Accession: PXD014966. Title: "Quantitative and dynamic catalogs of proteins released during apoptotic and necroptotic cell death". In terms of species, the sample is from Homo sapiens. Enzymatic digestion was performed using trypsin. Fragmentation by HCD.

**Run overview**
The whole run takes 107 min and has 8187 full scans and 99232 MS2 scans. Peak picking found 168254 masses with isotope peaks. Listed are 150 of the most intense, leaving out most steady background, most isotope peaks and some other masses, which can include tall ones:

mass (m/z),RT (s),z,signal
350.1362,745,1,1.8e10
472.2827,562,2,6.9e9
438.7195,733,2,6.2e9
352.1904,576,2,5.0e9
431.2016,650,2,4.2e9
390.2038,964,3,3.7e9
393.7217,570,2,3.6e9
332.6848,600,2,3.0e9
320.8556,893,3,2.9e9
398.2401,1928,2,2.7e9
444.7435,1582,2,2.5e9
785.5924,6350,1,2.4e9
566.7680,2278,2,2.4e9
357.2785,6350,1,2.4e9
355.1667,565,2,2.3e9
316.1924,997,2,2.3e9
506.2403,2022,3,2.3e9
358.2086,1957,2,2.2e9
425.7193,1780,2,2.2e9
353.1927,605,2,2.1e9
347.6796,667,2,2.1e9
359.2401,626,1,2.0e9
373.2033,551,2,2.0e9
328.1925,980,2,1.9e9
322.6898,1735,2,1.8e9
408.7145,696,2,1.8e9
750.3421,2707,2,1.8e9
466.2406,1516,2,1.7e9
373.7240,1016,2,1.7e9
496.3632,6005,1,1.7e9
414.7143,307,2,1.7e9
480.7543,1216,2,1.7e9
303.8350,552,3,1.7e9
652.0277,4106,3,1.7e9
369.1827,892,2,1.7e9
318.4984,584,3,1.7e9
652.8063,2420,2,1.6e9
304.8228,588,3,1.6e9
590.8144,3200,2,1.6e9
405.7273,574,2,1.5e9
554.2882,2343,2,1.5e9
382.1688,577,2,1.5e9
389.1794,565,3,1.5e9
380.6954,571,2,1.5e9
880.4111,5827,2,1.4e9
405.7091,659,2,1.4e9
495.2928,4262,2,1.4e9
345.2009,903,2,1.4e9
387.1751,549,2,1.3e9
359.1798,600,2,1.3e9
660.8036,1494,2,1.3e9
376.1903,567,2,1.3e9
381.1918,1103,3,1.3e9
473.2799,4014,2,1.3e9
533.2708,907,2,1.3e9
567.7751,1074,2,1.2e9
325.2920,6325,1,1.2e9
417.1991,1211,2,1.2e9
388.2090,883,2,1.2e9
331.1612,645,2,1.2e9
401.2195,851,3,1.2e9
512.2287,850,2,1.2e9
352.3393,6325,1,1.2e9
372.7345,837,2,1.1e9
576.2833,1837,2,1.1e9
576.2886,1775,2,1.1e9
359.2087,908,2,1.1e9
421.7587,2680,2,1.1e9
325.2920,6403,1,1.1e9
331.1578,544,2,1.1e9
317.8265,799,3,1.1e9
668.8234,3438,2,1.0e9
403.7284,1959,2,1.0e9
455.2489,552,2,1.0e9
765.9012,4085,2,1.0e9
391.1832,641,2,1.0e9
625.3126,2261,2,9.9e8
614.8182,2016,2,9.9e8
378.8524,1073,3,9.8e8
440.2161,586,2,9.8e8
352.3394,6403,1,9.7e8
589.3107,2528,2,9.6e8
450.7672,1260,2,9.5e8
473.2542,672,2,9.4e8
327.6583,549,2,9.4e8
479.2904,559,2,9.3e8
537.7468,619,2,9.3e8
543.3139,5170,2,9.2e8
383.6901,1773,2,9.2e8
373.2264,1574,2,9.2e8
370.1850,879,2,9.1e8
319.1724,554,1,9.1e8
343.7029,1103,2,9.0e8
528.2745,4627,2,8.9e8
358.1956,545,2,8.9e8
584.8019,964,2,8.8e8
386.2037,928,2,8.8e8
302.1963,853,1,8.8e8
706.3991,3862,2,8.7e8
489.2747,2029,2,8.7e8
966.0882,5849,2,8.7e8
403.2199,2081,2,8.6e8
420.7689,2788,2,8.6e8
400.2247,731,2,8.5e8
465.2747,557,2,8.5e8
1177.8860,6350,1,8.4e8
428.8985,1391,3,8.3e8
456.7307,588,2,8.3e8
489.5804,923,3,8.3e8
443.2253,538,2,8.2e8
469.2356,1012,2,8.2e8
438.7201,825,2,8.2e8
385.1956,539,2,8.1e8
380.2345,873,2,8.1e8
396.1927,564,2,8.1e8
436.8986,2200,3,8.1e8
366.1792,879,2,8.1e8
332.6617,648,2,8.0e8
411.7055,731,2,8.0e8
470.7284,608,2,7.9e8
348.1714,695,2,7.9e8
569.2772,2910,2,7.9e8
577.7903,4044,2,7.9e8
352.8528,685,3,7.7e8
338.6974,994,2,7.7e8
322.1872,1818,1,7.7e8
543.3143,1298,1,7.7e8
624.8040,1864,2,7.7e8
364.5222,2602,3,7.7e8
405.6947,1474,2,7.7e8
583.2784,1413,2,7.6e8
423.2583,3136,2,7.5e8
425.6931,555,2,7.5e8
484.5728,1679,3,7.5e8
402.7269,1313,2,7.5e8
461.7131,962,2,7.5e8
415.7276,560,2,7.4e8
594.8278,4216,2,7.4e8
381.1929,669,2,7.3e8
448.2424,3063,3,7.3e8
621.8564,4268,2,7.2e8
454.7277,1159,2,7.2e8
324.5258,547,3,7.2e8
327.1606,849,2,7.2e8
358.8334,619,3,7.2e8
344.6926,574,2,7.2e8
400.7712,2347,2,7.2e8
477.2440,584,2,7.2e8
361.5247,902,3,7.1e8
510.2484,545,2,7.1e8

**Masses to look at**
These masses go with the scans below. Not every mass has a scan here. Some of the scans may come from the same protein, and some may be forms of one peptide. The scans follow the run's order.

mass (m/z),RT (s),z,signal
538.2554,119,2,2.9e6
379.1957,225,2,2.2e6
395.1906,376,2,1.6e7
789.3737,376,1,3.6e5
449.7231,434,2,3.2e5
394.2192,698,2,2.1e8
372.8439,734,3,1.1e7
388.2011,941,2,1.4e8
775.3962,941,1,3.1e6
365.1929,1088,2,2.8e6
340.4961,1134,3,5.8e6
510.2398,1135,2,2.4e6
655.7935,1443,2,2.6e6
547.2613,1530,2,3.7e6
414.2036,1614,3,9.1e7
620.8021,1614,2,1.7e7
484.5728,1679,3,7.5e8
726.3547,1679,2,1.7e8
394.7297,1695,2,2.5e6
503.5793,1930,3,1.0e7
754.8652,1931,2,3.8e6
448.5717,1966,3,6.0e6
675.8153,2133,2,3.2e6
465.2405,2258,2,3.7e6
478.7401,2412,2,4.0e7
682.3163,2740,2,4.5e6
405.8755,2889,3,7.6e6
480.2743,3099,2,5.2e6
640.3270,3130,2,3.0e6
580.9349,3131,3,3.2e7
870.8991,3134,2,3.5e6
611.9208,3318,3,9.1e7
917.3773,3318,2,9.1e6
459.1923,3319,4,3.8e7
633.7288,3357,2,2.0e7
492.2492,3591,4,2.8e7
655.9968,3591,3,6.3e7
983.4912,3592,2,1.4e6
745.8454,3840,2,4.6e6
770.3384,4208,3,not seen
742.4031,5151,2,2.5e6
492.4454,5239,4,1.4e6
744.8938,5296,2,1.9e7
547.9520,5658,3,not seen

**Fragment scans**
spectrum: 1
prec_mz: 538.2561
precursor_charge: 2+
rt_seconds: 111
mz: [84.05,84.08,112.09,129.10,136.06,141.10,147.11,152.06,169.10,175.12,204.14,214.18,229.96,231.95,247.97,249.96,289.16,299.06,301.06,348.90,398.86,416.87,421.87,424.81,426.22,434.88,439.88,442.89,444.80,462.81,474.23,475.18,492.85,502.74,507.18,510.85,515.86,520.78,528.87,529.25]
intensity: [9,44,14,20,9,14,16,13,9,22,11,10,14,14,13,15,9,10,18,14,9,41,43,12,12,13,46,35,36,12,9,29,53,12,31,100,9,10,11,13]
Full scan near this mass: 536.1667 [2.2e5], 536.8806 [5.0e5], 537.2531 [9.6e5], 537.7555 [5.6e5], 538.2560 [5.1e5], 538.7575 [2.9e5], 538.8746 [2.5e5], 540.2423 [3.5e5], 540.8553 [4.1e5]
Peak identities:
175.12  y1 +R
289.16  y2 +N
426.22  y3 +H
502.74  y8²⁺
169.10  b2 +AP
141.10  a2
529.25  precursor-H2O²⁺
84.05  E-H2O immonium
112.09  R-NH3 immonium
Assignment: APTENHHNR
Reliability: 90%
From: Cell cycle progression protein 1 (CCPG1, Q9ULG6)

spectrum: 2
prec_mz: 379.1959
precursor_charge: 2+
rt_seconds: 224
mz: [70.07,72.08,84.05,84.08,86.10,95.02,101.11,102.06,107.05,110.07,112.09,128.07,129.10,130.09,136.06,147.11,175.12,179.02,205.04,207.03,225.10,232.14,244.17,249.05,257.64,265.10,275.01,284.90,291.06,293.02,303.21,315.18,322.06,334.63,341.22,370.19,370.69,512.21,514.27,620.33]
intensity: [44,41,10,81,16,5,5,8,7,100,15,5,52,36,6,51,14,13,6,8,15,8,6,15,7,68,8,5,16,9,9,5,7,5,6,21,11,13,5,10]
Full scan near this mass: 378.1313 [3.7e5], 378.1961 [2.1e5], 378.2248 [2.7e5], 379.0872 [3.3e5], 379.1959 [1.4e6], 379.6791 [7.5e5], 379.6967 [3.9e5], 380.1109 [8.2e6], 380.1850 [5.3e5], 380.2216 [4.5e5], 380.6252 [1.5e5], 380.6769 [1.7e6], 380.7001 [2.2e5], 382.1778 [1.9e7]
Peak identities:
147.11  y1 +K
303.21  y3 +GV
620.33  y6 +STE
225.10  b2 +HS
512.21  b5 +TEG
129.10  y1-H2O
130.09  y1-NH3
370.19  precursor-H2O²⁺
370.69  precursor-NH3²⁺
72.08  V immonium
84.05  E-H2O immonium
84.08  K-NH3 immonium
101.11  K immonium
102.06  E immonium
110.07  H immonium
Assignment: HSTEGVK
Reliability: 99%
From: Poly(A) polymerase alpha (PAPOLA, P51003)

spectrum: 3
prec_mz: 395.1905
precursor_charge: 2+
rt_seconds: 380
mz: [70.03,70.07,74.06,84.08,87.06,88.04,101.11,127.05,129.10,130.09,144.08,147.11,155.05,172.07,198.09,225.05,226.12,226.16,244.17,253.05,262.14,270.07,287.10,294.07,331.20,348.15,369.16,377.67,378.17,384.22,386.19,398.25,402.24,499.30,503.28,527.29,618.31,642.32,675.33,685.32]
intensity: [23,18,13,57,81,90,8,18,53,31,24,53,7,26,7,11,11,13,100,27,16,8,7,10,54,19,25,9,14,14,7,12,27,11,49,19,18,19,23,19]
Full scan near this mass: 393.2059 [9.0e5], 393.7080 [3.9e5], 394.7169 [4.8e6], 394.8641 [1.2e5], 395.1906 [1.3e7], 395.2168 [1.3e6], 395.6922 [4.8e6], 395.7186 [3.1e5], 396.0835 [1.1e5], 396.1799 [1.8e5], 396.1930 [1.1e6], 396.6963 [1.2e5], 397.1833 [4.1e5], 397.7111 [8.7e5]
Peak identities:
147.11  y1 +K
244.17  y2 +P
331.20  y3 +S
402.24  y4 +A
503.28  y5 +T
618.31  y6 +D
675.33  y7 +G
172.07  b2 +NG
287.10  b3 +D
129.10  y1-H2O
130.09  y1-NH3
226.16  y2-H2O
384.22  y4-H2O
155.05  b2-NH3
270.07  b3-NH3
87.06  a1
144.08  a2
70.07  P immonium
74.06  T immonium
84.08  K-NH3 immonium
88.04  D immonium
101.11  K immonium
Assignment: NGDTASPK
Reliability: 99%
From: Protein disulfide-isomerase (P4HB, P07237)

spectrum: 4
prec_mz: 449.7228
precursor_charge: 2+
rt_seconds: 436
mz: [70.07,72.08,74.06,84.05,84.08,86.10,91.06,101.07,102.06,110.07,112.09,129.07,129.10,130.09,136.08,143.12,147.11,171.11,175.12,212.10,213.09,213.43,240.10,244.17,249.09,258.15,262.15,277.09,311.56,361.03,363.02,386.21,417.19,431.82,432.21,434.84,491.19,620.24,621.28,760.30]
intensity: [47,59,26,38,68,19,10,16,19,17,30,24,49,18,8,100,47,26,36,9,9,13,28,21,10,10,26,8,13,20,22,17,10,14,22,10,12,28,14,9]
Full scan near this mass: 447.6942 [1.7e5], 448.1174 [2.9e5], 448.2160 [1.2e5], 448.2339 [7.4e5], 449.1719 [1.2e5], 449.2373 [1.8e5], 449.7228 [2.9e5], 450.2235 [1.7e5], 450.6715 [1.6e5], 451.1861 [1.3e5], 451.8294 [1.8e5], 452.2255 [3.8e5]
Peak identities: -
Assignment: unidentified

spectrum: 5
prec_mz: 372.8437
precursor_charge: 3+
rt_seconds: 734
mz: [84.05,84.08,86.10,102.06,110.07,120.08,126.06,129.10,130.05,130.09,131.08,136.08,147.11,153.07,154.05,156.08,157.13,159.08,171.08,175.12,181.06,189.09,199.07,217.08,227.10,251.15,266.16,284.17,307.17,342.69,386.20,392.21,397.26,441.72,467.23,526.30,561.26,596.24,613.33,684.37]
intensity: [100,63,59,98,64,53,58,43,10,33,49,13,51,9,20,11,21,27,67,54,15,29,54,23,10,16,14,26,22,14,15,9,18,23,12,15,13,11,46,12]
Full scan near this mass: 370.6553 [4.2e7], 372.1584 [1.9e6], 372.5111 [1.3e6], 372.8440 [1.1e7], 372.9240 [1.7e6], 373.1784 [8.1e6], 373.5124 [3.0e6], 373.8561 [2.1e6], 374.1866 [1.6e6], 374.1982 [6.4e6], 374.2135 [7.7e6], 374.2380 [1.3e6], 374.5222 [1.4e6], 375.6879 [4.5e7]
Peak identities:
147.11  y1 +K
284.17  y2 +H
397.26  y3 +L
526.30  y4 +E
613.33  y5 +S
307.17  y5²⁺
684.37  y6 +A
342.69  y6²⁺
386.20  y7²⁺ +S
217.08  b2 +ES
129.10  y1-H2O
130.09  y1-NH3
266.16  y2-H2O
441.72  y8-H2O²⁺
199.07  b2-H2O
102.06  a1
189.09  a2
131.08  internal SA-CO
159.08  internal SA
251.15  internal LH
84.05  E-H2O immonium
84.08  K-NH3 immonium
86.10  L/I immonium
110.07  H immonium
Assignment: ESESASELHK
Reliability: 99%
From: Chromodomain-helicase-DNA-binding protein 1-like (CHD1L, Q86WJ1)

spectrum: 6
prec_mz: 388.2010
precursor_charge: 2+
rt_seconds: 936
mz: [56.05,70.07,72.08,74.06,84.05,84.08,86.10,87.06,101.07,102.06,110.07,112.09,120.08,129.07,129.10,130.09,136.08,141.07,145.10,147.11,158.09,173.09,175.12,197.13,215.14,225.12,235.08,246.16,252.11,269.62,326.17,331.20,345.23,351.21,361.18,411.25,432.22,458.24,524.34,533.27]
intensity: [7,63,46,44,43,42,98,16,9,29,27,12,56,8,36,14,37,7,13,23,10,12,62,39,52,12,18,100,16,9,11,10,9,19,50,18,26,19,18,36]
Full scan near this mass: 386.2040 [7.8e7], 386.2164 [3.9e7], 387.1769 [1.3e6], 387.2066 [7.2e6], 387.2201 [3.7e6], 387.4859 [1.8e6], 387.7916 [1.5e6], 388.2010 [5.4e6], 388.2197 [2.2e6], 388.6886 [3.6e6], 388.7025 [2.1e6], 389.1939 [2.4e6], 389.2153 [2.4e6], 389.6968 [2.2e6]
Peak identities:
175.12  y1 +R
246.16  y2 +A
361.18  y3 +D
432.22  y4 +A
533.27  y5 +T
158.09  y1-NH3
225.12  b2-H2O
326.17  b3-H2O
102.06  a1
215.14  a2
145.10  internal TA-CO
173.09  internal TA
74.06  T immonium
84.05  E-H2O immonium
86.10  L/I immonium
112.09  R-NH3 immonium
Assignment: ELTADAR
Reliability: 99%
From: LIM and senescent cell antigen-like-containing domain protein 1 (LIMS1, P48059)

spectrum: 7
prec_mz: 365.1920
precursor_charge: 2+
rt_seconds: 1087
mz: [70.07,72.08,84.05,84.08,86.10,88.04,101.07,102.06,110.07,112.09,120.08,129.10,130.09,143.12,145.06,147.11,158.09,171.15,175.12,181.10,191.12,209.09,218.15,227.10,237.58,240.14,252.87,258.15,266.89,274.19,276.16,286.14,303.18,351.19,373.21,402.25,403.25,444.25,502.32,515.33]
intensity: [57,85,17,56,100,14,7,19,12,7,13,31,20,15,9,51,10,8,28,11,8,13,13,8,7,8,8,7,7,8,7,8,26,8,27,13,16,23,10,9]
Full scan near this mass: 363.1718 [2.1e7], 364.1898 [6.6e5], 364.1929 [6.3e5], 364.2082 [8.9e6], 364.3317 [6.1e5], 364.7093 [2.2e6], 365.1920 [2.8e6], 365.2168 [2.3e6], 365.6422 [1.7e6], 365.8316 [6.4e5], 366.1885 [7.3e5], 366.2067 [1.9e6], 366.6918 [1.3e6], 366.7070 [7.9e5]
Peak identities:
147.11  y1 +K
276.16  y2 +E
373.21  y3 +P
444.25  y4 +A
286.14  b3 +DGL
129.10  y1-H2O
130.09  y1-NH3
88.04  a1
145.06  a2
258.15  a3
209.09  internal PE-H2O
227.10  internal PE
70.07  P immonium
84.05  E-H2O immonium
84.08  K-NH3 immonium
86.10  L/I immonium
102.06  E immonium
Assignment: DGLAPEK
Reliability: 95%
From: Arginine/serine-rich coiled-coil protein 2 (RSRC2, Q7L4I2)

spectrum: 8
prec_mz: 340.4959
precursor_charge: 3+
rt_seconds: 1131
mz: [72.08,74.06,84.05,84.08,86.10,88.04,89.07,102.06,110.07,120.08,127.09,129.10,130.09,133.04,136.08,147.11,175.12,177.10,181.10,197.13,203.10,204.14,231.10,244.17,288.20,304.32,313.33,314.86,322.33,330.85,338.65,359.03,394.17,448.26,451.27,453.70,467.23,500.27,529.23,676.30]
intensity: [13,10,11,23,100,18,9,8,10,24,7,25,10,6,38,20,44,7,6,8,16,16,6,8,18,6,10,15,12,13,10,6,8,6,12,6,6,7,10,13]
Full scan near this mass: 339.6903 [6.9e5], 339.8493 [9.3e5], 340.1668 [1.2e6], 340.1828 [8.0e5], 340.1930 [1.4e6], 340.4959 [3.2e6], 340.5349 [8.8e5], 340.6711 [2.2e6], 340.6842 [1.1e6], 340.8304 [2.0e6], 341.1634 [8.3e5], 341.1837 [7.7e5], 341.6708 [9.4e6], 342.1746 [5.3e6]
Peak identities:
175.12  y1 +R
529.23  y3 +C(+57.02)H(+57.02)
676.30  y4 +F
338.65  y4²⁺
453.70  y6²⁺ +TE
394.17  y5-H2O²⁺
197.13  b2-H2O
74.06  T immonium
84.05  E-H2O immonium
86.10  L/I immonium
102.06  E immonium
110.07  H immonium
120.08  F immonium
133.04  C(cam) immonium
Assignment: ITEFC(+57.02)H(+57.02)R
Reliability: 90%
From: Protein disulfide-isomerase (P4HB, P07237)

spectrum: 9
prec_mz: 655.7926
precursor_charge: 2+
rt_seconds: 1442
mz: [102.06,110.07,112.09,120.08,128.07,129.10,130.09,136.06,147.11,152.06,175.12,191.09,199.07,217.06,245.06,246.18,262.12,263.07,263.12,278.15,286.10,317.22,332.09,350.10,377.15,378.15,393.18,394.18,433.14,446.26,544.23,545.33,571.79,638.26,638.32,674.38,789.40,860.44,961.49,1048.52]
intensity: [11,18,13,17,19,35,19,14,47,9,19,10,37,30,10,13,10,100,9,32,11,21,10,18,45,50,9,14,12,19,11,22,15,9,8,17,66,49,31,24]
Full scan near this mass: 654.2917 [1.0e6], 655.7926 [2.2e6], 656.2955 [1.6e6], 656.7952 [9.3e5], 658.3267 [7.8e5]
Peak identities:
147.11  y1 +K
246.18  y2 +V
317.22  y3 +A
446.26  y4 +E
545.33  y5 +V
674.38  y6 +E
789.40  y7 +N(+0.98)
860.44  y8 +A
961.49  y9 +T
1048.52  y10 +S
263.07  b2 +M(+15.99)D
350.10  b3 +S
129.10  y1-H2O
130.09  y1-NH3
199.07  b2-CH4SO
286.10  b3-CH4SO
332.09  b3-H2O
433.14  b4-H2O
102.06  E immonium
Assignment: M(+15.99)DSTAN(+0.98)EVEAVK
Reliability: 99%
From: Protein disulfide-isomerase (P4HB, P07237)

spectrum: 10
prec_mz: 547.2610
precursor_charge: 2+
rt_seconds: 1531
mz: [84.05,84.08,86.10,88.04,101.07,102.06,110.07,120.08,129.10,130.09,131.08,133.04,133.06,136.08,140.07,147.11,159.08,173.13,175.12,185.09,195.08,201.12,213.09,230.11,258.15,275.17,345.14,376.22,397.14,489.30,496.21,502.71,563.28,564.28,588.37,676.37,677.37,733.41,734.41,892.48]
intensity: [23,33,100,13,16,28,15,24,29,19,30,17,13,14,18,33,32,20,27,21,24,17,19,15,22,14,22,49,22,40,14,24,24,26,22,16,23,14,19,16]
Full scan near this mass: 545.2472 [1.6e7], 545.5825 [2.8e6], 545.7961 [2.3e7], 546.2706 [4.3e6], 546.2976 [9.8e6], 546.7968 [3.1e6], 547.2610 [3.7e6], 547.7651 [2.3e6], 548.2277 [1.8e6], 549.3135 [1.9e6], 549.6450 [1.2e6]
Peak identities:
147.11  y1 +K
275.17  y2 +Q
376.22  y3 +T
489.30  y4 +L
588.37  y5 +V
129.10  y1-H2O
130.09  y1-NH3
258.15  y2-NH3
213.09  b2-H2O
102.06  a1
84.05  E-H2O immonium
84.08  K-NH3 immonium
86.10  L/I immonium
88.04  D immonium
101.07  Q immonium
133.04  C(cam) immonium
Assignment: ETDC(+57.02)VLTQK
Reliability: 99%
From: Poly(A) polymerase alpha (PAPOLA, P51003)

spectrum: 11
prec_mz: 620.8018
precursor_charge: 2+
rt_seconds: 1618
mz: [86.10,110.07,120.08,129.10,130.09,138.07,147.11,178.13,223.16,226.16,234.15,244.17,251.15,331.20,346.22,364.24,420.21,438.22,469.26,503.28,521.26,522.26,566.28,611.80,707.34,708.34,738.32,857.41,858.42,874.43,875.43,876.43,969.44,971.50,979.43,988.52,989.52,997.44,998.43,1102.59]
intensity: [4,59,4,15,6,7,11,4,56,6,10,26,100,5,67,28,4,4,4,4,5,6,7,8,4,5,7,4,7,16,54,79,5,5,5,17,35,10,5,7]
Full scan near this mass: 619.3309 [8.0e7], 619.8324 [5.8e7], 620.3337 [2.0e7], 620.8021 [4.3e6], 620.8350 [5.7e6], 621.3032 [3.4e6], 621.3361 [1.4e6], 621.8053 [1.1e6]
Against scan 3, the neutral mass is about 451.22 Da heavier. Shared peaks include that scan's y1, y2, y3 and y5. Moved by the same mass: that scan's b3 to 738.32 (b6 here).
Peak identities:
147.11  y1 +K
244.17  y2 +P
331.20  y3 +S
503.28  y5 +TA
566.28  b4
738.32  b6 +GD
997.44  b9 +TAS
129.10  y1-H2O
130.09  y1-NH3
226.16  y2-H2O
979.43  b9-H2O
969.44  a9
611.80  precursor-H2O²⁺
120.08  F immonium
Assignment: FFRN(+0.98)GDTASPK
Reliability: 85%
From: Protein disulfide-isomerase (P4HB, P07237)

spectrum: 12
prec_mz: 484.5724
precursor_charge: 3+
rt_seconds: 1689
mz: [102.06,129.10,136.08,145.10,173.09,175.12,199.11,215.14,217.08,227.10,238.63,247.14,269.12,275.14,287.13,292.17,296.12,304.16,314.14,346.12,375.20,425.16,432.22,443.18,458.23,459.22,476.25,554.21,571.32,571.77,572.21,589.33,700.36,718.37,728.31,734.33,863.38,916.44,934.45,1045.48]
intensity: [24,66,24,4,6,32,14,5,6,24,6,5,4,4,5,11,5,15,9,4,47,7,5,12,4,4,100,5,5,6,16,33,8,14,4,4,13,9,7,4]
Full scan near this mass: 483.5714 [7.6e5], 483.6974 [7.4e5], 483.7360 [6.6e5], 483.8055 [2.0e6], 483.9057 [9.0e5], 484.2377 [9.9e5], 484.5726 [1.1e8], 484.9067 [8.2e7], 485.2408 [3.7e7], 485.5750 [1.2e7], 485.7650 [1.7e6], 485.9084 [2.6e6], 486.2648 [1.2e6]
Peak identities:
175.12  y1 +R
304.16  y2 +E
375.20  y3 +A
476.25  y4 +T
238.63  y4²⁺
589.33  y5 +L
718.37  y6 +E
934.45  y8 +SE
292.17  b2 +YK
734.33  b6
863.38  b7 +E
287.13  y2-NH3
458.23  y4-H2O
459.22  y4-NH3
571.32  y5-H2O
700.36  y6-H2O
916.44  y8-H2O
1045.48  y9-H2O
571.77  y10-H2O²⁺
275.14  b2-NH3
145.10  internal TA-CO
173.09  internal TA
199.11  internal PE-CO
215.14  internal LT
217.08  internal ES
227.10  internal PE
296.12  internal PES-H2O
314.14  internal PES
346.12  internal ESE
443.18  internal PESE
102.06  E immonium
136.08  Y immonium
Assignment: YKPESEELTAER
Reliability: 95%
From: Protein disulfide-isomerase (P4HB, P07237)

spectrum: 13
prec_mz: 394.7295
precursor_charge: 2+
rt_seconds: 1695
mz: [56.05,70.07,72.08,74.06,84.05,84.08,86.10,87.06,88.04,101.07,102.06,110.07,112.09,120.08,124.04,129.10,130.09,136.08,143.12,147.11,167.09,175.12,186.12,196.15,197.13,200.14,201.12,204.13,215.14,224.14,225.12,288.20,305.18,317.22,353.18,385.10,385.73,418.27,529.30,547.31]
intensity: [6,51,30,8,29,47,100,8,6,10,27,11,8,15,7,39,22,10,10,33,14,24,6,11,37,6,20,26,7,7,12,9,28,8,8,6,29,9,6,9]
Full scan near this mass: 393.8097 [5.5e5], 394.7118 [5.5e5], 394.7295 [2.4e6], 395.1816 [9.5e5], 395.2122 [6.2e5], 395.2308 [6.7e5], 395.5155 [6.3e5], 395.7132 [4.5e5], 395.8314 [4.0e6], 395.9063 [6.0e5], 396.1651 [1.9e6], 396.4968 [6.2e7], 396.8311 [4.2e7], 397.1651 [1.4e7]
Peak identities:
147.11  y1 +K
204.13  y2 +G
305.18  y3 +T
418.27  y4 +L
547.31  y5 +E
129.10  y1-H2O
130.09  y1-NH3
186.12  y2-H2O
201.12  y4-NH3²⁺
529.30  y5-H2O
224.14  b2-H2O
225.12  b2-NH3
353.18  b3-H2O
101.07  a1
385.73  precursor-H2O²⁺
197.13  internal LT-H2O
215.14  internal LT
74.06  T immonium
84.05  E-H2O immonium
84.08  K-NH3 immonium
86.10  L/I immonium
102.06  E immonium
Assignment: QIELTGK
Reliability: 90%
Not ruled out: QLEITGK (prob. 5%)
From: Alkyldihydroxyacetonephosphate synthase, peroxisomal (AGPS, O00116) (or a close relative)

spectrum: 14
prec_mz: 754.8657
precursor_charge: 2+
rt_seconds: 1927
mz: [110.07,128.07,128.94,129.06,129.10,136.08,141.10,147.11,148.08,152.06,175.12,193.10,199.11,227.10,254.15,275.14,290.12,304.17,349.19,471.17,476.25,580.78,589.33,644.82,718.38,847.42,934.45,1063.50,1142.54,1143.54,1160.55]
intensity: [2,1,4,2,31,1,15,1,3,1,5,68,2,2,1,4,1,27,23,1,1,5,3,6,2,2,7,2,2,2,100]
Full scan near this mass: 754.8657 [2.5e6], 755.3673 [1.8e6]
Relative to scan 12, this peptide measures about 57.02 Da heavier. The peaks in common include that scan's y1, y2, y4, y5, y6 and y8. Moved by the same mass: scan 12's b2 to 349.19.
Peak identities:
175.12  y1 +R
304.17  y2 +E
476.25  y4 +TA
589.33  y5 +L
718.38  y6 +E
847.42  y7 +E
934.45  y8 +S
1063.50  y9 +E
1160.55  y10 +P
580.78  y10²⁺
644.82  y11²⁺ +K
349.19  b2 +(+57.02)-YK
1142.54  y10-H2O
1143.54  y10-NH3
193.10  a1
199.11  internal PE-CO
227.10  internal PE
136.08  Y immonium
Assignment: (+57.02)-YKPESEELTAER
Reliability: 85%
From: Protein disulfide-isomerase (P4HB, P07237)

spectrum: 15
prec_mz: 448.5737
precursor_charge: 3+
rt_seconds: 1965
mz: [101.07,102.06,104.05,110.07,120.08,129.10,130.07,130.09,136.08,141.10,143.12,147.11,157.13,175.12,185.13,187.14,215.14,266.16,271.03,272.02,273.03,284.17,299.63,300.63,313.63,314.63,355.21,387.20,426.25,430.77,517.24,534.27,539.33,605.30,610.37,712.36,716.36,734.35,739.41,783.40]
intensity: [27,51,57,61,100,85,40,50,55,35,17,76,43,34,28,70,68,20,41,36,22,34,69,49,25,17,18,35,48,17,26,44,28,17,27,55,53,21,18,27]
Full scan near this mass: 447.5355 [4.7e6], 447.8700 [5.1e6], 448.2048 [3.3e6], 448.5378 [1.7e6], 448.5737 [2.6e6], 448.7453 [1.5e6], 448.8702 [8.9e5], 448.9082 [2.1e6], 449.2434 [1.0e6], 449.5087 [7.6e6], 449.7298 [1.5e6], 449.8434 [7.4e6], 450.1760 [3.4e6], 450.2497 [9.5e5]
Peak identities:
147.11  y1 +K
284.17  y2 +H
355.21  y3 +A
426.25  y4 +A
539.33  y5 +L
610.37  y6 +A
739.41  y7 +E
387.20  b3 +(+57.02)-KSN
534.27  b4 +F
605.30  b5 +A
734.35  b6 +E
129.10  y1-H2O
130.09  y1-NH3
266.16  y2-H2O
102.06  E immonium
110.07  H immonium
120.08  F immonium
Assignment: (+57.02)-KSNFAEALAAHK
Reliability: 50%
Not ruled out: K(+57.02)SNFAEALAAHK (prob. 10%)
From: Protein disulfide-isomerase (P4HB, P07237), if the peptide is right

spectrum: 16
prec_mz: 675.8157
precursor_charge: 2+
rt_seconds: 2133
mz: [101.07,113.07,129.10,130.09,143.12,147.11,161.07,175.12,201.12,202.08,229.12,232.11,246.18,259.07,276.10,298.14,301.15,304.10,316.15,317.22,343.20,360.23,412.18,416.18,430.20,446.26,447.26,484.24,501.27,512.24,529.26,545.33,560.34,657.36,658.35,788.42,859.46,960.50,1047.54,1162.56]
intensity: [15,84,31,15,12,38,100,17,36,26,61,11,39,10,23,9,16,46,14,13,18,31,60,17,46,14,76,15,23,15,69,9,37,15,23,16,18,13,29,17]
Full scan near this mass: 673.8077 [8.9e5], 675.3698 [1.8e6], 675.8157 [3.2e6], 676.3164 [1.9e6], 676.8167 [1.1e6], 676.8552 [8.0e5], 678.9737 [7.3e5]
Compared with scan 9, the neutral mass is about 40.05 Da heavier. The peaks in common include that scan's y1, y2, y3, y4 and y5.
Peak identities:
147.11  y1 +K
246.18  y2 +V
317.22  y3 +A
446.26  y4 +E
545.33  y5 +V
788.42  y7 +NE
859.46  y8 +A
960.50  y9 +T
1047.54  y10 +S
1162.56  y11 +D
304.10  b2 +(+57.02)-MD
129.10  y1-H2O
130.09  y1-NH3
161.07  a1
276.10  a2
416.18  internal TANE
Assignment: (+57.02)-MDSTANEVEAVK
Reliability: 85%
Not ruled out: M(+57.02)DSTANEVEAVK (prob. 5%)
From: Protein disulfide-isomerase (P4HB, P07237)

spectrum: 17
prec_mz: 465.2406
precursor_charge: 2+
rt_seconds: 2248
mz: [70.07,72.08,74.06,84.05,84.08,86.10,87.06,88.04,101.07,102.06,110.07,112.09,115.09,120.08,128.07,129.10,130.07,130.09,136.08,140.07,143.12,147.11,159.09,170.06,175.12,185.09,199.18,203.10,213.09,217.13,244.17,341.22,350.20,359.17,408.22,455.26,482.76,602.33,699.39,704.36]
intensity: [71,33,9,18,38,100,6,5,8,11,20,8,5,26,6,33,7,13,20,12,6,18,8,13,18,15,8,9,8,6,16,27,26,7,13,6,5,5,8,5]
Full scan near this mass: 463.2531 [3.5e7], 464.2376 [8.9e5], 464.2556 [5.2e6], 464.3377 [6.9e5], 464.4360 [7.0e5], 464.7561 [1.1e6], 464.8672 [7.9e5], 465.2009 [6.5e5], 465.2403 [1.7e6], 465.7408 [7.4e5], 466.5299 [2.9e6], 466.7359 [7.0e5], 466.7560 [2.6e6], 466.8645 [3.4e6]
Peak identities:
147.11  y1 +K
244.17  y2 +P
341.22  y3 +P
455.26  y4 +N
602.33  y5 +F
699.39  y6 +P
350.20  y6²⁺
129.10  y1-H2O
130.09  y1-NH3
213.09  b2-H2O
102.06  a1
203.10  a2
359.17  internal PFN
70.07  P immonium
74.06  T immonium
84.05  E-H2O immonium
84.08  K-NH3 immonium
87.06  N immonium
120.08  F immonium
Assignment: ETPFNPPK
Reliability: 99%
From: Poly(A)-specific ribonuclease PARN (PARN, O95453)

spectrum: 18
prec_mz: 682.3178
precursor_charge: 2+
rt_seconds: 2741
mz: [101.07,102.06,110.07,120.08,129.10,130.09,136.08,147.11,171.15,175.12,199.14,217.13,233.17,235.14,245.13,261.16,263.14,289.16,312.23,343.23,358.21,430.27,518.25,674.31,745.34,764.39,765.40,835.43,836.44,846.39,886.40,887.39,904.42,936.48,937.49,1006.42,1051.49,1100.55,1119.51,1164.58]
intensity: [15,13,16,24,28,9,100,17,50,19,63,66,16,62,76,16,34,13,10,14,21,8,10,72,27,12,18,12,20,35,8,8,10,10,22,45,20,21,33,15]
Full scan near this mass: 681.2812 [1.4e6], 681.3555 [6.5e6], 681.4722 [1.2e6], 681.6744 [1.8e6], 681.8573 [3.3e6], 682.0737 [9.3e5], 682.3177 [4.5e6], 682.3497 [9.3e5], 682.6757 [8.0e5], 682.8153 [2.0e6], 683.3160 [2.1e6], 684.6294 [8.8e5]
Peak identities:
175.12  y1 +R
674.31  y6
745.34  y7 +A
846.39  y8 +T
1006.42  y9 +C(+57.02)
1119.51  y10 +L
245.13  b2 +PF
358.21  b3 +L
217.13  a2
101.07  Q immonium
120.08  F immonium
Assignment: PFLC(+57.02)TAPGC(+57.02)GQR
Reliability: 99%
From: Cyclic AMP-dependent transcription factor ATF-2 (ATF2, P15336)

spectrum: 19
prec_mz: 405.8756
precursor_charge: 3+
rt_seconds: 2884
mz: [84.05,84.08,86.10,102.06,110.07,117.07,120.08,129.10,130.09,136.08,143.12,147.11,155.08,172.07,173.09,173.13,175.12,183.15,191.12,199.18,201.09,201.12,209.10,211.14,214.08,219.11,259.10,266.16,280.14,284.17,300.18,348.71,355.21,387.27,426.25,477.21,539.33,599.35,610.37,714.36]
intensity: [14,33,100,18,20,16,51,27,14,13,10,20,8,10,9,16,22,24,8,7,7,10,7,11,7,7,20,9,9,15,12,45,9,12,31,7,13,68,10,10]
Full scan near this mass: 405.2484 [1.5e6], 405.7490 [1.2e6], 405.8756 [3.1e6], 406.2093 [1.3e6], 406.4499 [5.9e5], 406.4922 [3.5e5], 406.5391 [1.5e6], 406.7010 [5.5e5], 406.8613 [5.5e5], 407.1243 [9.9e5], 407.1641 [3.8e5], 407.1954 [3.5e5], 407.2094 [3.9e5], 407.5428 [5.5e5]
Peak identities:
147.11  y1 +K
284.17  y2 +H
355.21  y3 +A
426.25  y4 +A
539.33  y5 +L
610.37  y6 +A
259.10  b2 +(+57.02)-SN
477.21  b4 +FA
129.10  y1-H2O
130.09  y1-NH3
266.16  y2-H2O
117.07  a1
173.09  internal AE-CO
191.12  internal FA-CO
201.09  internal AE
209.10  internal AH
219.11  internal FA
280.14  internal AAH
84.05  E-H2O immonium
84.08  K-NH3 immonium
86.10  L/I immonium
102.06  E immonium
110.07  H immonium
120.08  F immonium
Assignment: (+57.02)-SNFAEALAAHK
Reliability: 70%
From: Protein disulfide-isomerase (P4HB, P07237), if the peptide is right

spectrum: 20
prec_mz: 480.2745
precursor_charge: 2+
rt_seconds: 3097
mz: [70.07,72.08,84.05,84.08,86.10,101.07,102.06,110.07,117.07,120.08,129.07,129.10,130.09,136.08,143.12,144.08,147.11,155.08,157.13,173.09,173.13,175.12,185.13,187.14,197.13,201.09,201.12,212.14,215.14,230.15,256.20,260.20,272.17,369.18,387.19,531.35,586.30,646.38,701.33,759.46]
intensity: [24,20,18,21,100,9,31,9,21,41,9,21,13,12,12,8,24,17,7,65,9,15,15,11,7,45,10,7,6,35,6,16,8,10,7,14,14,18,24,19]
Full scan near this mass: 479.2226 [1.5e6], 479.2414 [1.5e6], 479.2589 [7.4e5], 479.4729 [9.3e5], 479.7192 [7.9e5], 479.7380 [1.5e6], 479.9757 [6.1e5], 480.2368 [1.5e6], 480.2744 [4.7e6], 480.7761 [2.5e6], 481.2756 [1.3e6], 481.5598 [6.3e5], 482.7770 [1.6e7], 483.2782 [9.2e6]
Peak identities:
147.11  y1 +K
260.20  y2 +L
531.35  y5 +GTI
646.38  y6 +D
759.46  y7 +L
201.09  b2 +AE
129.10  y1-H2O
130.09  y1-NH3
173.09  a2
187.14  internal TI-CO
197.13  internal TI-H2O
215.14  internal TI
387.19  internal LDGT
84.05  E-H2O immonium
84.08  K-NH3 immonium
86.10  L/I immonium
102.06  E immonium
Assignment: AELDGTILK
Reliability: 99%
From: Paraspeckle component 1 (PSPC1, Q8WXF1)

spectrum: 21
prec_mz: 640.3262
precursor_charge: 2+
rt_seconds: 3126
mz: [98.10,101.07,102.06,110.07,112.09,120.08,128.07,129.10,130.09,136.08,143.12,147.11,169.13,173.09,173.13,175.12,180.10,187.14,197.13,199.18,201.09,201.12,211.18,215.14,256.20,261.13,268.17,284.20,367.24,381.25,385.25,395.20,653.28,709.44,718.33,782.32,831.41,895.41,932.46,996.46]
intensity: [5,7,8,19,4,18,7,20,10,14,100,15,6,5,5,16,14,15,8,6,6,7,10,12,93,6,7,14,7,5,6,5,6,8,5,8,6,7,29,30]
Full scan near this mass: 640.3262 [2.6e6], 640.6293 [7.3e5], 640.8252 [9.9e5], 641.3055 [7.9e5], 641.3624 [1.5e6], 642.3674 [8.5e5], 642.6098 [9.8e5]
Peak identities:
147.11  y1 +K
395.20  y3 +M(+15.99)T
653.28  y5 +EE
782.32  y6 +E
895.41  y7 +L
996.46  y8 +T
284.20  b2 +(+57.02)-LI
385.25  b3 +T
129.10  y1-H2O
130.09  y1-NH3
718.33  y6-CH4SO
831.41  y7-CH4SO
932.46  y8-CH4SO
367.24  b3-H2O
143.12  a1
256.20  a2
187.14  internal IT-CO
197.13  internal IT-H2O
215.14  internal IT
102.06  E immonium
Assignment: (+57.02)-LITLEEEM(+15.99)TK
Reliability: 65%
From: Protein disulfide-isomerase (P4HB, P07237), if the peptide is right

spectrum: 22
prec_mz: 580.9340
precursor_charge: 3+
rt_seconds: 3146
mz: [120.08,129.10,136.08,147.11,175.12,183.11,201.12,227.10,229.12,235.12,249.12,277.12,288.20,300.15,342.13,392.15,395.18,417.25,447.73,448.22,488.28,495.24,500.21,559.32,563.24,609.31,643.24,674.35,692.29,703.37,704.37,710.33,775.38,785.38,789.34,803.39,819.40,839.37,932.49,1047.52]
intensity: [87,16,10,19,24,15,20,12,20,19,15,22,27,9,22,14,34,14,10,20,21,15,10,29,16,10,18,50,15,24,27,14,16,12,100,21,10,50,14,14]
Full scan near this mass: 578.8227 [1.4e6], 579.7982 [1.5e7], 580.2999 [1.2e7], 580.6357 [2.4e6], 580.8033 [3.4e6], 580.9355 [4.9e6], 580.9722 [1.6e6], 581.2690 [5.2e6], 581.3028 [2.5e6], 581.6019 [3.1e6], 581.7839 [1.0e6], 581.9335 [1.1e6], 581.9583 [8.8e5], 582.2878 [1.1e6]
Peak identities:
147.11  y1 +K
448.22  y3 +WD
563.24  y4 +D
692.29  y5 +E
789.34  y6 +P
395.18  y6²⁺
235.12  b2 +PH
495.24  b4 +LM(+15.99)
710.33  b6 +SQ
839.37  b7 +E
129.10  y1-H2O
775.38  b7-CH4SO
342.13  internal PED
643.24  internal PEDWD
Assignment: PHLM(+15.99)SQELPEDWDK
Reliability: 99%
From: Protein disulfide-isomerase (P4HB, P07237)

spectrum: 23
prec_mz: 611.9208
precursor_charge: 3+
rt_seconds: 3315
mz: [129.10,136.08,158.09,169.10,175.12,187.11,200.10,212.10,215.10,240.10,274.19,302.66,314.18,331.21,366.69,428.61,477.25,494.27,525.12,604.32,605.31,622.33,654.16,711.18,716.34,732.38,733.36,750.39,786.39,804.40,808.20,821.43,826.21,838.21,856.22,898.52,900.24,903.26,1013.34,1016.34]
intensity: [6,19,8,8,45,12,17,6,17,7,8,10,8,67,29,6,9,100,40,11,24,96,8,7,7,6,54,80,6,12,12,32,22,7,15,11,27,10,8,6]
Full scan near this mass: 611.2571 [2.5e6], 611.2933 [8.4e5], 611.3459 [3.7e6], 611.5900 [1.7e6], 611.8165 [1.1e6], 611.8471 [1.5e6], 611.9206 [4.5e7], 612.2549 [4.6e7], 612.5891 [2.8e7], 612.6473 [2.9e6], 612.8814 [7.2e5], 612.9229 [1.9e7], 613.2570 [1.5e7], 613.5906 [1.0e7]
Peak identities:
175.12  y1 +R
274.19  y2 +V
331.21  y3 +G
494.27  y4 +Y
622.33  y5 +Q
750.39  y6 +Q
821.43  y7 +A
215.10  b2 +VD
900.24  b8
1013.34  b9 +L
158.09  y1-NH3
314.18  y3-NH3
477.25  y4-NH3
605.31  y5-NH3
733.36  y6-NH3
804.40  y7-NH3
187.11  a2
200.10  internal AQ
136.08  Y immonium
Assignment: VDATEESDLAQQYGVR, carrying an iron(III) ion in place of three protons (+52.911 Da) at an undetermined site
Reliability: 90%
From: Protein disulfide-isomerase (P4HB, P07237)

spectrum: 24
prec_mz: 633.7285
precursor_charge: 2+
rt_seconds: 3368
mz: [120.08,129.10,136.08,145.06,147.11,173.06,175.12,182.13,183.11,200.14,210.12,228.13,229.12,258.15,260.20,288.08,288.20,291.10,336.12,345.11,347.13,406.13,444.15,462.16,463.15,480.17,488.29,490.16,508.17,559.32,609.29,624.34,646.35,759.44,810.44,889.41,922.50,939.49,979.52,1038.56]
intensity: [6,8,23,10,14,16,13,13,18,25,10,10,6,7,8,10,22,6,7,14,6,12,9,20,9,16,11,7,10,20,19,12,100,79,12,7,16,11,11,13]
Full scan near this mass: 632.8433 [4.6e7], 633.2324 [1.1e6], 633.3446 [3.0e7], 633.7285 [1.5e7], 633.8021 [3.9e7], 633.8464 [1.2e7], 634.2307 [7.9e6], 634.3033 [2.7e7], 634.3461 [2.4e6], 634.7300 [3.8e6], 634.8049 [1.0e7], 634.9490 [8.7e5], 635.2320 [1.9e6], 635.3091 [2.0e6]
Peak identities:
147.11  y1 +K
609.29  y5
129.10  y1-H2O
258.15  y2-H2O
120.08  F immonium
Assignment: NFEDVAFDEK + an iron(III) ion in place of three protons (+52.911 Da) (site open)
Reliability: 40%
From: Protein disulfide-isomerase (P4HB, P07237), if the peptide is right

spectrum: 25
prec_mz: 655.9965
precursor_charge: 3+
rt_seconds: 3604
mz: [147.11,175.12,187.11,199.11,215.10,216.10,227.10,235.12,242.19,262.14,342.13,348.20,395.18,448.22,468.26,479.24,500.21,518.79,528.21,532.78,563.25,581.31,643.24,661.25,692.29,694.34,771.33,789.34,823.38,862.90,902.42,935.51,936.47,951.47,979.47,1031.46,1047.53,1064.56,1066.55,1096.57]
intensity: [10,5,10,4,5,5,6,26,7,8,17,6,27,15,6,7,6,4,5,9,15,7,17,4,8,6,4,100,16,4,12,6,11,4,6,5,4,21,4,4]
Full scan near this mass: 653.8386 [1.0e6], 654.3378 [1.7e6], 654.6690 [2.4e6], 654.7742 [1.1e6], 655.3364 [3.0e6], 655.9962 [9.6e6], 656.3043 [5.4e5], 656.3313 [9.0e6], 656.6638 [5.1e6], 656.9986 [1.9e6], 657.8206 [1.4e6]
Compared with scan 22, this peptide measures about 225.19 Da heavier. The peaks in common include scan 22's y1, y3, y4, y5, y6 and y6²⁺. Shifted by that mass: that scan's b6 to 935.51 (b8 here), b7 to 1064.56 (b9 here).
Peak identities:
147.11  y1 +K
262.14  y2 +D
448.22  y3 +W
563.25  y4 +D
692.29  y5 +E
789.34  y6 +P
395.18  y6²⁺
902.42  y7 +L
1031.46  y8 +E
862.90  y14²⁺
242.19  b2 +IK
935.51  b8
468.26  b8²⁺
1064.56  b9 +E
532.78  b9²⁺
216.10  y3-NH3²⁺
771.33  y6-H2O
1047.53  b9-NH3
199.11  internal PE-CO
227.10  internal PE
235.12  internal PH
342.13  internal PED
348.20  internal PHL
479.24  internal PHLM
643.24  internal PEDWD
694.34  internal PHLMSQ
Assignment: IKPHLMSQELPEDWDK
Reliability: 99%
From: Protein disulfide-isomerase (P4HB, P07237)

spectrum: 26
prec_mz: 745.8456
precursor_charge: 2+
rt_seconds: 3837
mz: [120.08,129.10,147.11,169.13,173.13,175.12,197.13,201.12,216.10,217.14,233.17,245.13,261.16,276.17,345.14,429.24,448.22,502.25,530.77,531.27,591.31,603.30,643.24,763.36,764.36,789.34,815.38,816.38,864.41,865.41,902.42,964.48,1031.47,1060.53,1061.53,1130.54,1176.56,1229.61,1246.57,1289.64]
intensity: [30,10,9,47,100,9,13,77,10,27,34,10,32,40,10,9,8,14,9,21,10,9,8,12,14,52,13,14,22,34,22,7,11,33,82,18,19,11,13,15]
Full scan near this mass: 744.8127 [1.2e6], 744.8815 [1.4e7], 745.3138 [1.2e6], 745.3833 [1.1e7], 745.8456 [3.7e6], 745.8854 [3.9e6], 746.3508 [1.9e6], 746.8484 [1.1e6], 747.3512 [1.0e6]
Compared with scan 25, the neutral mass is about 475.29 Da lighter. The peaks in common include that scan's y1, y3, y6, y7 and y8.
Peak identities:
147.11  y1 +K
448.22  y3 +WD
789.34  y6 +PED
902.42  y7 +L
1031.47  y8 +E
1246.57  y10 +SQ
245.13  b2 +LM
129.10  y1-H2O
217.14  a2
Assignment: LMSQELPEDWDK
Reliability: 99%
From: Protein disulfide-isomerase (P4HB, P07237)

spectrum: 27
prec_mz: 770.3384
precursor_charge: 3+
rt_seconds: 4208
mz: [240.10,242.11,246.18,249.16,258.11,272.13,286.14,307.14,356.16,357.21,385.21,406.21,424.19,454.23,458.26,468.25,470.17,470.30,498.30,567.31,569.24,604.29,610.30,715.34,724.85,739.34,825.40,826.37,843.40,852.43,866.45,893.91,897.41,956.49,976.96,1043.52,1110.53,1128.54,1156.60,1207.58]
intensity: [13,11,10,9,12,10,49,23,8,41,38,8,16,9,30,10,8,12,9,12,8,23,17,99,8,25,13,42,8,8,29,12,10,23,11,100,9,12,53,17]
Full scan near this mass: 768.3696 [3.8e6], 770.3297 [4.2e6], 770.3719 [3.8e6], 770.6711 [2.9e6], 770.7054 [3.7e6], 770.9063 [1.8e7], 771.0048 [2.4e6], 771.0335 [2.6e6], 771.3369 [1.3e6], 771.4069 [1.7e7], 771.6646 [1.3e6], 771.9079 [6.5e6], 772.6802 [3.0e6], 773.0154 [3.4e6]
Peak identities:
307.14  y2 +C(+57.02)K
406.21  y3 +V
610.30  y5 +GF
739.34  y6 +E
852.43  y7 +I
1110.53  y10 +GSN
1207.58  y11 +P
604.29  y11²⁺
724.85  y14²⁺ +PGS
Assignment: WSEGPC(+57.02)GSPGSPGSNIEGFVC(+57.02)K
Reliability: 90%
From: Complement component C1q receptor (CD93, Q9NPY3)
Probably co-isolated: LGDVISIQPC(+57.02)PDVK [z=2] - y2 246.18, b3 286.14, b4 385.21, y4 458.26, b5 498.30, y6 715.34, y7 843.40, y8 956.49, y9 1043.52, y10 1156.60

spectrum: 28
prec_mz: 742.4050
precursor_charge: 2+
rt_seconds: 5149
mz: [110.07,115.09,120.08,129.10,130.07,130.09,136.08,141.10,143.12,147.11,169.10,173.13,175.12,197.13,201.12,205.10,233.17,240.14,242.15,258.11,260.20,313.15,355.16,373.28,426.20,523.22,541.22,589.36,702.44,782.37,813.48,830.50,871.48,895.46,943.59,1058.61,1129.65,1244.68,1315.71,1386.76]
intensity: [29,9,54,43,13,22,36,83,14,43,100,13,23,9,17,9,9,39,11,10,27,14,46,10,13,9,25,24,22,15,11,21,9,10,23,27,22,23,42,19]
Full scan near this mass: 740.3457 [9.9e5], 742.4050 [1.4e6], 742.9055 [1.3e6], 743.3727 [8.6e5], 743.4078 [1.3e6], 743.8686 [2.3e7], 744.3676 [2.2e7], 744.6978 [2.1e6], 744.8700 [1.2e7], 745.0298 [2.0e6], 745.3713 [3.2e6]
Peak identities:
147.11  y1 +K
260.20  y2 +L
373.28  y3 +I
589.36  y5 +SE
702.44  y6 +L
830.50  y7 +Q
943.59  y8 +L
1058.61  y9 +D
1129.65  y10 +A
1244.68  y11 +D
1315.71  y12 +A
1386.76  y13 +A
169.10  b2 +PA
240.14  b3 +A
355.16  b4 +D
426.20  b5 +A
541.22  b6 +D
782.37  b8 +LQ
895.46  b9 +L
129.10  y1-H2O
130.09  y1-NH3
813.48  y7-NH3
523.22  b6-H2O
141.10  a2
173.13  internal LS-CO
201.12  internal LS
242.15  internal LQ
258.11  internal AAD
Assignment: PAADADLQLSEILK
Reliability: 99%
From: Chromodomain-helicase-DNA-binding protein 1-like (CHD1L, Q86WJ1)

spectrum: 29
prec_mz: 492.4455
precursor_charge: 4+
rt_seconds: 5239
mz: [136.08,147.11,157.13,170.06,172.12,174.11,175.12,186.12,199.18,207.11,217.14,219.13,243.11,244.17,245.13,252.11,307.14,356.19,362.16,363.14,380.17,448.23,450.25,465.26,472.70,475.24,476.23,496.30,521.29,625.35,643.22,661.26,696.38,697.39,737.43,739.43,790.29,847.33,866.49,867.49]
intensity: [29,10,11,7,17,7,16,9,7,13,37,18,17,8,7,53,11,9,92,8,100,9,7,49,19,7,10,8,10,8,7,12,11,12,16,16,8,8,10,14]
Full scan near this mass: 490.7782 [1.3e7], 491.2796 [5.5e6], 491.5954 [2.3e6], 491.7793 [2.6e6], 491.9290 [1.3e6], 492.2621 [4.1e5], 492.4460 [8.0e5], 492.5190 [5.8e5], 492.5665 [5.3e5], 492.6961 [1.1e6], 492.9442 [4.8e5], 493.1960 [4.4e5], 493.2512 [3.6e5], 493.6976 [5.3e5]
Peak identities:
147.11  y1 +K
307.14  y2 +C(+57.02)
661.26  y5 +C(+57.02)GH
847.33  y6 +W
472.70  y7²⁺ +P
186.12  a2
136.08  Y immonium
Assignment: NVFVEFYAPWC(+57.02)GHC(+57.02)K with an iron(III) ion in place of three protons (+52.911 Da) (unlocalised)
Reliability: 40%
From: Protein disulfide-isomerase (P4HB, P07237), if the peptide is right

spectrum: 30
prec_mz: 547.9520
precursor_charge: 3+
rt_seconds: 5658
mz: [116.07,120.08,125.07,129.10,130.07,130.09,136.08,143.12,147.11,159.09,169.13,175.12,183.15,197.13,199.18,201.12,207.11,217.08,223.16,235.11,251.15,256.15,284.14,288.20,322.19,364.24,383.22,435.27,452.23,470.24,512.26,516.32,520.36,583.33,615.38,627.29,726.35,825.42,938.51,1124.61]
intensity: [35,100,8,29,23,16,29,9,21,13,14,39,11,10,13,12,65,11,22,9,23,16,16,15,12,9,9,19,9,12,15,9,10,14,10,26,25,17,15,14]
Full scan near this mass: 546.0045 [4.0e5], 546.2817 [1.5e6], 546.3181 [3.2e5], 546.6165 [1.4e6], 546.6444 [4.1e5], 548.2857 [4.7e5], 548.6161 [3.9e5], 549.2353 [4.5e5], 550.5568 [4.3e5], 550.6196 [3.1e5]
Peak identities:
175.12  y1 +R
383.22  y3 +AH
512.26  y4 +E
627.29  y5 +D
726.35  y6 +V
825.42  y7 +V
938.51  y8 +L
1124.61  y10 +SV
235.11  b2 +SF
207.11  a2
256.15  internal PW-CO
284.14  internal PW
583.33  internal PWSVL
120.08  F immonium
159.09  W immonium
Assignment: SFPWSVLVVDEAHR
Reliability: 99%
From: Chromodomain-helicase-DNA-binding protein 1-like (CHD1L, Q86WJ1)

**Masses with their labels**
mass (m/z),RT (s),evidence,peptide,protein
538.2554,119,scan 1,APTENHHNR,CCPG1
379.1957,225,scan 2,HSTEGVK,PAPOLA
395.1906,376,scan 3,NGDTASPK,P4HB
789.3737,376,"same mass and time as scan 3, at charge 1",NGDTASPK,P4HB
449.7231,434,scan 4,unknown,-
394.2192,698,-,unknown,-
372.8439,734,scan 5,ESESASELHK,CHD1L
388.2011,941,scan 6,ELTADAR,LIMS1
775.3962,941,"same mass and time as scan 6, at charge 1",ELTADAR,LIMS1
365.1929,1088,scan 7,DGLAPEK,RSRC2
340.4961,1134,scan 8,ITEFC(+57.02)H(+57.02)R,P4HB
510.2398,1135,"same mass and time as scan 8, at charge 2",ITEFC(+57.02)H(+57.02)R,P4HB
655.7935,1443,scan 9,M(+15.99)DSTAN(+0.98)EVEAVK,P4HB
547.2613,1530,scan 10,ETDC(+57.02)VLTQK,PAPOLA
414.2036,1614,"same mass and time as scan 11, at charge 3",FFRN(+0.98)GDTASPK,P4HB
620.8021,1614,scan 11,FFRN(+0.98)GDTASPK,P4HB
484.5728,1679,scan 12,YKPESEELTAER,P4HB
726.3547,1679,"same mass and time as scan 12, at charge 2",YKPESEELTAER,P4HB
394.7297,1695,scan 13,QIELTGK,AGPS (or a close relative)
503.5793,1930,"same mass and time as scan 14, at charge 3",(+57.02)-YKPESEELTAER,P4HB
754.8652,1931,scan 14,(+57.02)-YKPESEELTAER,P4HB
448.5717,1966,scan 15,(+57.02)-KSNFAEALAAHK (uncertain),"P4HB, if the peptide is right"
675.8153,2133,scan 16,(+57.02)-MDSTANEVEAVK (site uncertain),P4HB
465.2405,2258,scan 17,ETPFNPPK,PARN
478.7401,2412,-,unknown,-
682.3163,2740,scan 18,PFLC(+57.02)TAPGC(+57.02)GQR,ATF2
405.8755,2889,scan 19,(+57.02)-SNFAEALAAHK (uncertain),"P4HB, if the peptide is right"
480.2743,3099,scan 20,AELDGTILK,PSPC1
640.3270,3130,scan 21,(+57.02)-LITLEEEM(+15.99)TK (uncertain),"P4HB, if the peptide is right"
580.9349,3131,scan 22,PHLM(+15.99)SQELPEDWDK,P4HB
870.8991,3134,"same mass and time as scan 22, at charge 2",PHLM(+15.99)SQELPEDWDK,P4HB
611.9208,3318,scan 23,"VDATEESDLAQQYGVR, carrying an iron(III) ion in place of three protons (+52.911 Da) at an undetermined site",P4HB
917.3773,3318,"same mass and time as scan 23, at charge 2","VDATEESDLAQQYGVR and an iron(III) ion in place of three protons (+52.911 Da), position not fixed by the fragments",P4HB
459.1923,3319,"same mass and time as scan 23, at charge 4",VDATEESDLAQQYGVR with an iron(III) ion in place of three protons (+52.911 Da); the site is not settled,P4HB
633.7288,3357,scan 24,"NFEDVAFDEK, carrying an iron(III) ion in place of three protons (+52.911 Da) at an undetermined site (only a guess)","P4HB, if the peptide is right"
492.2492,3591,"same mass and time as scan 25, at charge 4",IKPHLMSQELPEDWDK,P4HB
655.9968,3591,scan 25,IKPHLMSQELPEDWDK,P4HB
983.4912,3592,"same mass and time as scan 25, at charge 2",IKPHLMSQELPEDWDK,P4HB
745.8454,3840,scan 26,LMSQELPEDWDK,P4HB
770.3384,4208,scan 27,WSEGPC(+57.02)GSPGSPGSNIEGFVC(+57.02)K,CD93
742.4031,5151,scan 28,PAADADLQLSEILK,CHD1L
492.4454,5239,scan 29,"NVFVEFYAPWC(+57.02)GHC(+57.02)K, carrying an iron(III) ion in place of three protons (+52.911 Da) at an undetermined site (only a guess)","P4HB, if the peptide is right"
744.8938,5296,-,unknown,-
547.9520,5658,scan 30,SFPWSVLVVDEAHR,CHD1L

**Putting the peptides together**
- Scans 2 and 10: 2 peptides of Poly(A) polymerase alpha (PAPOLA, P51003). These scans cover residues 33-41 and 508-514 of its 745 residues.
- Scans 3, 8, 9, 11, 12, 14, 16, 22, 23, 25 and 26: 9 peptides of Protein disulfide-isomerase (P4HB, P07237). These scans cover residues 82-97, 104-114, 327-345, 351-366 and 425-436 of its 508 residues. Scans 15, 19, 21, 24 and 29 may belong here too.
- Scans 5, 28 and 30: 3 peptides of Chromodomain-helicase-DNA-binding protein 1-like (CHD1L, Q86WJ1). These scans cover residues 165-178, 243-252 and 506-519 of its 897 residues.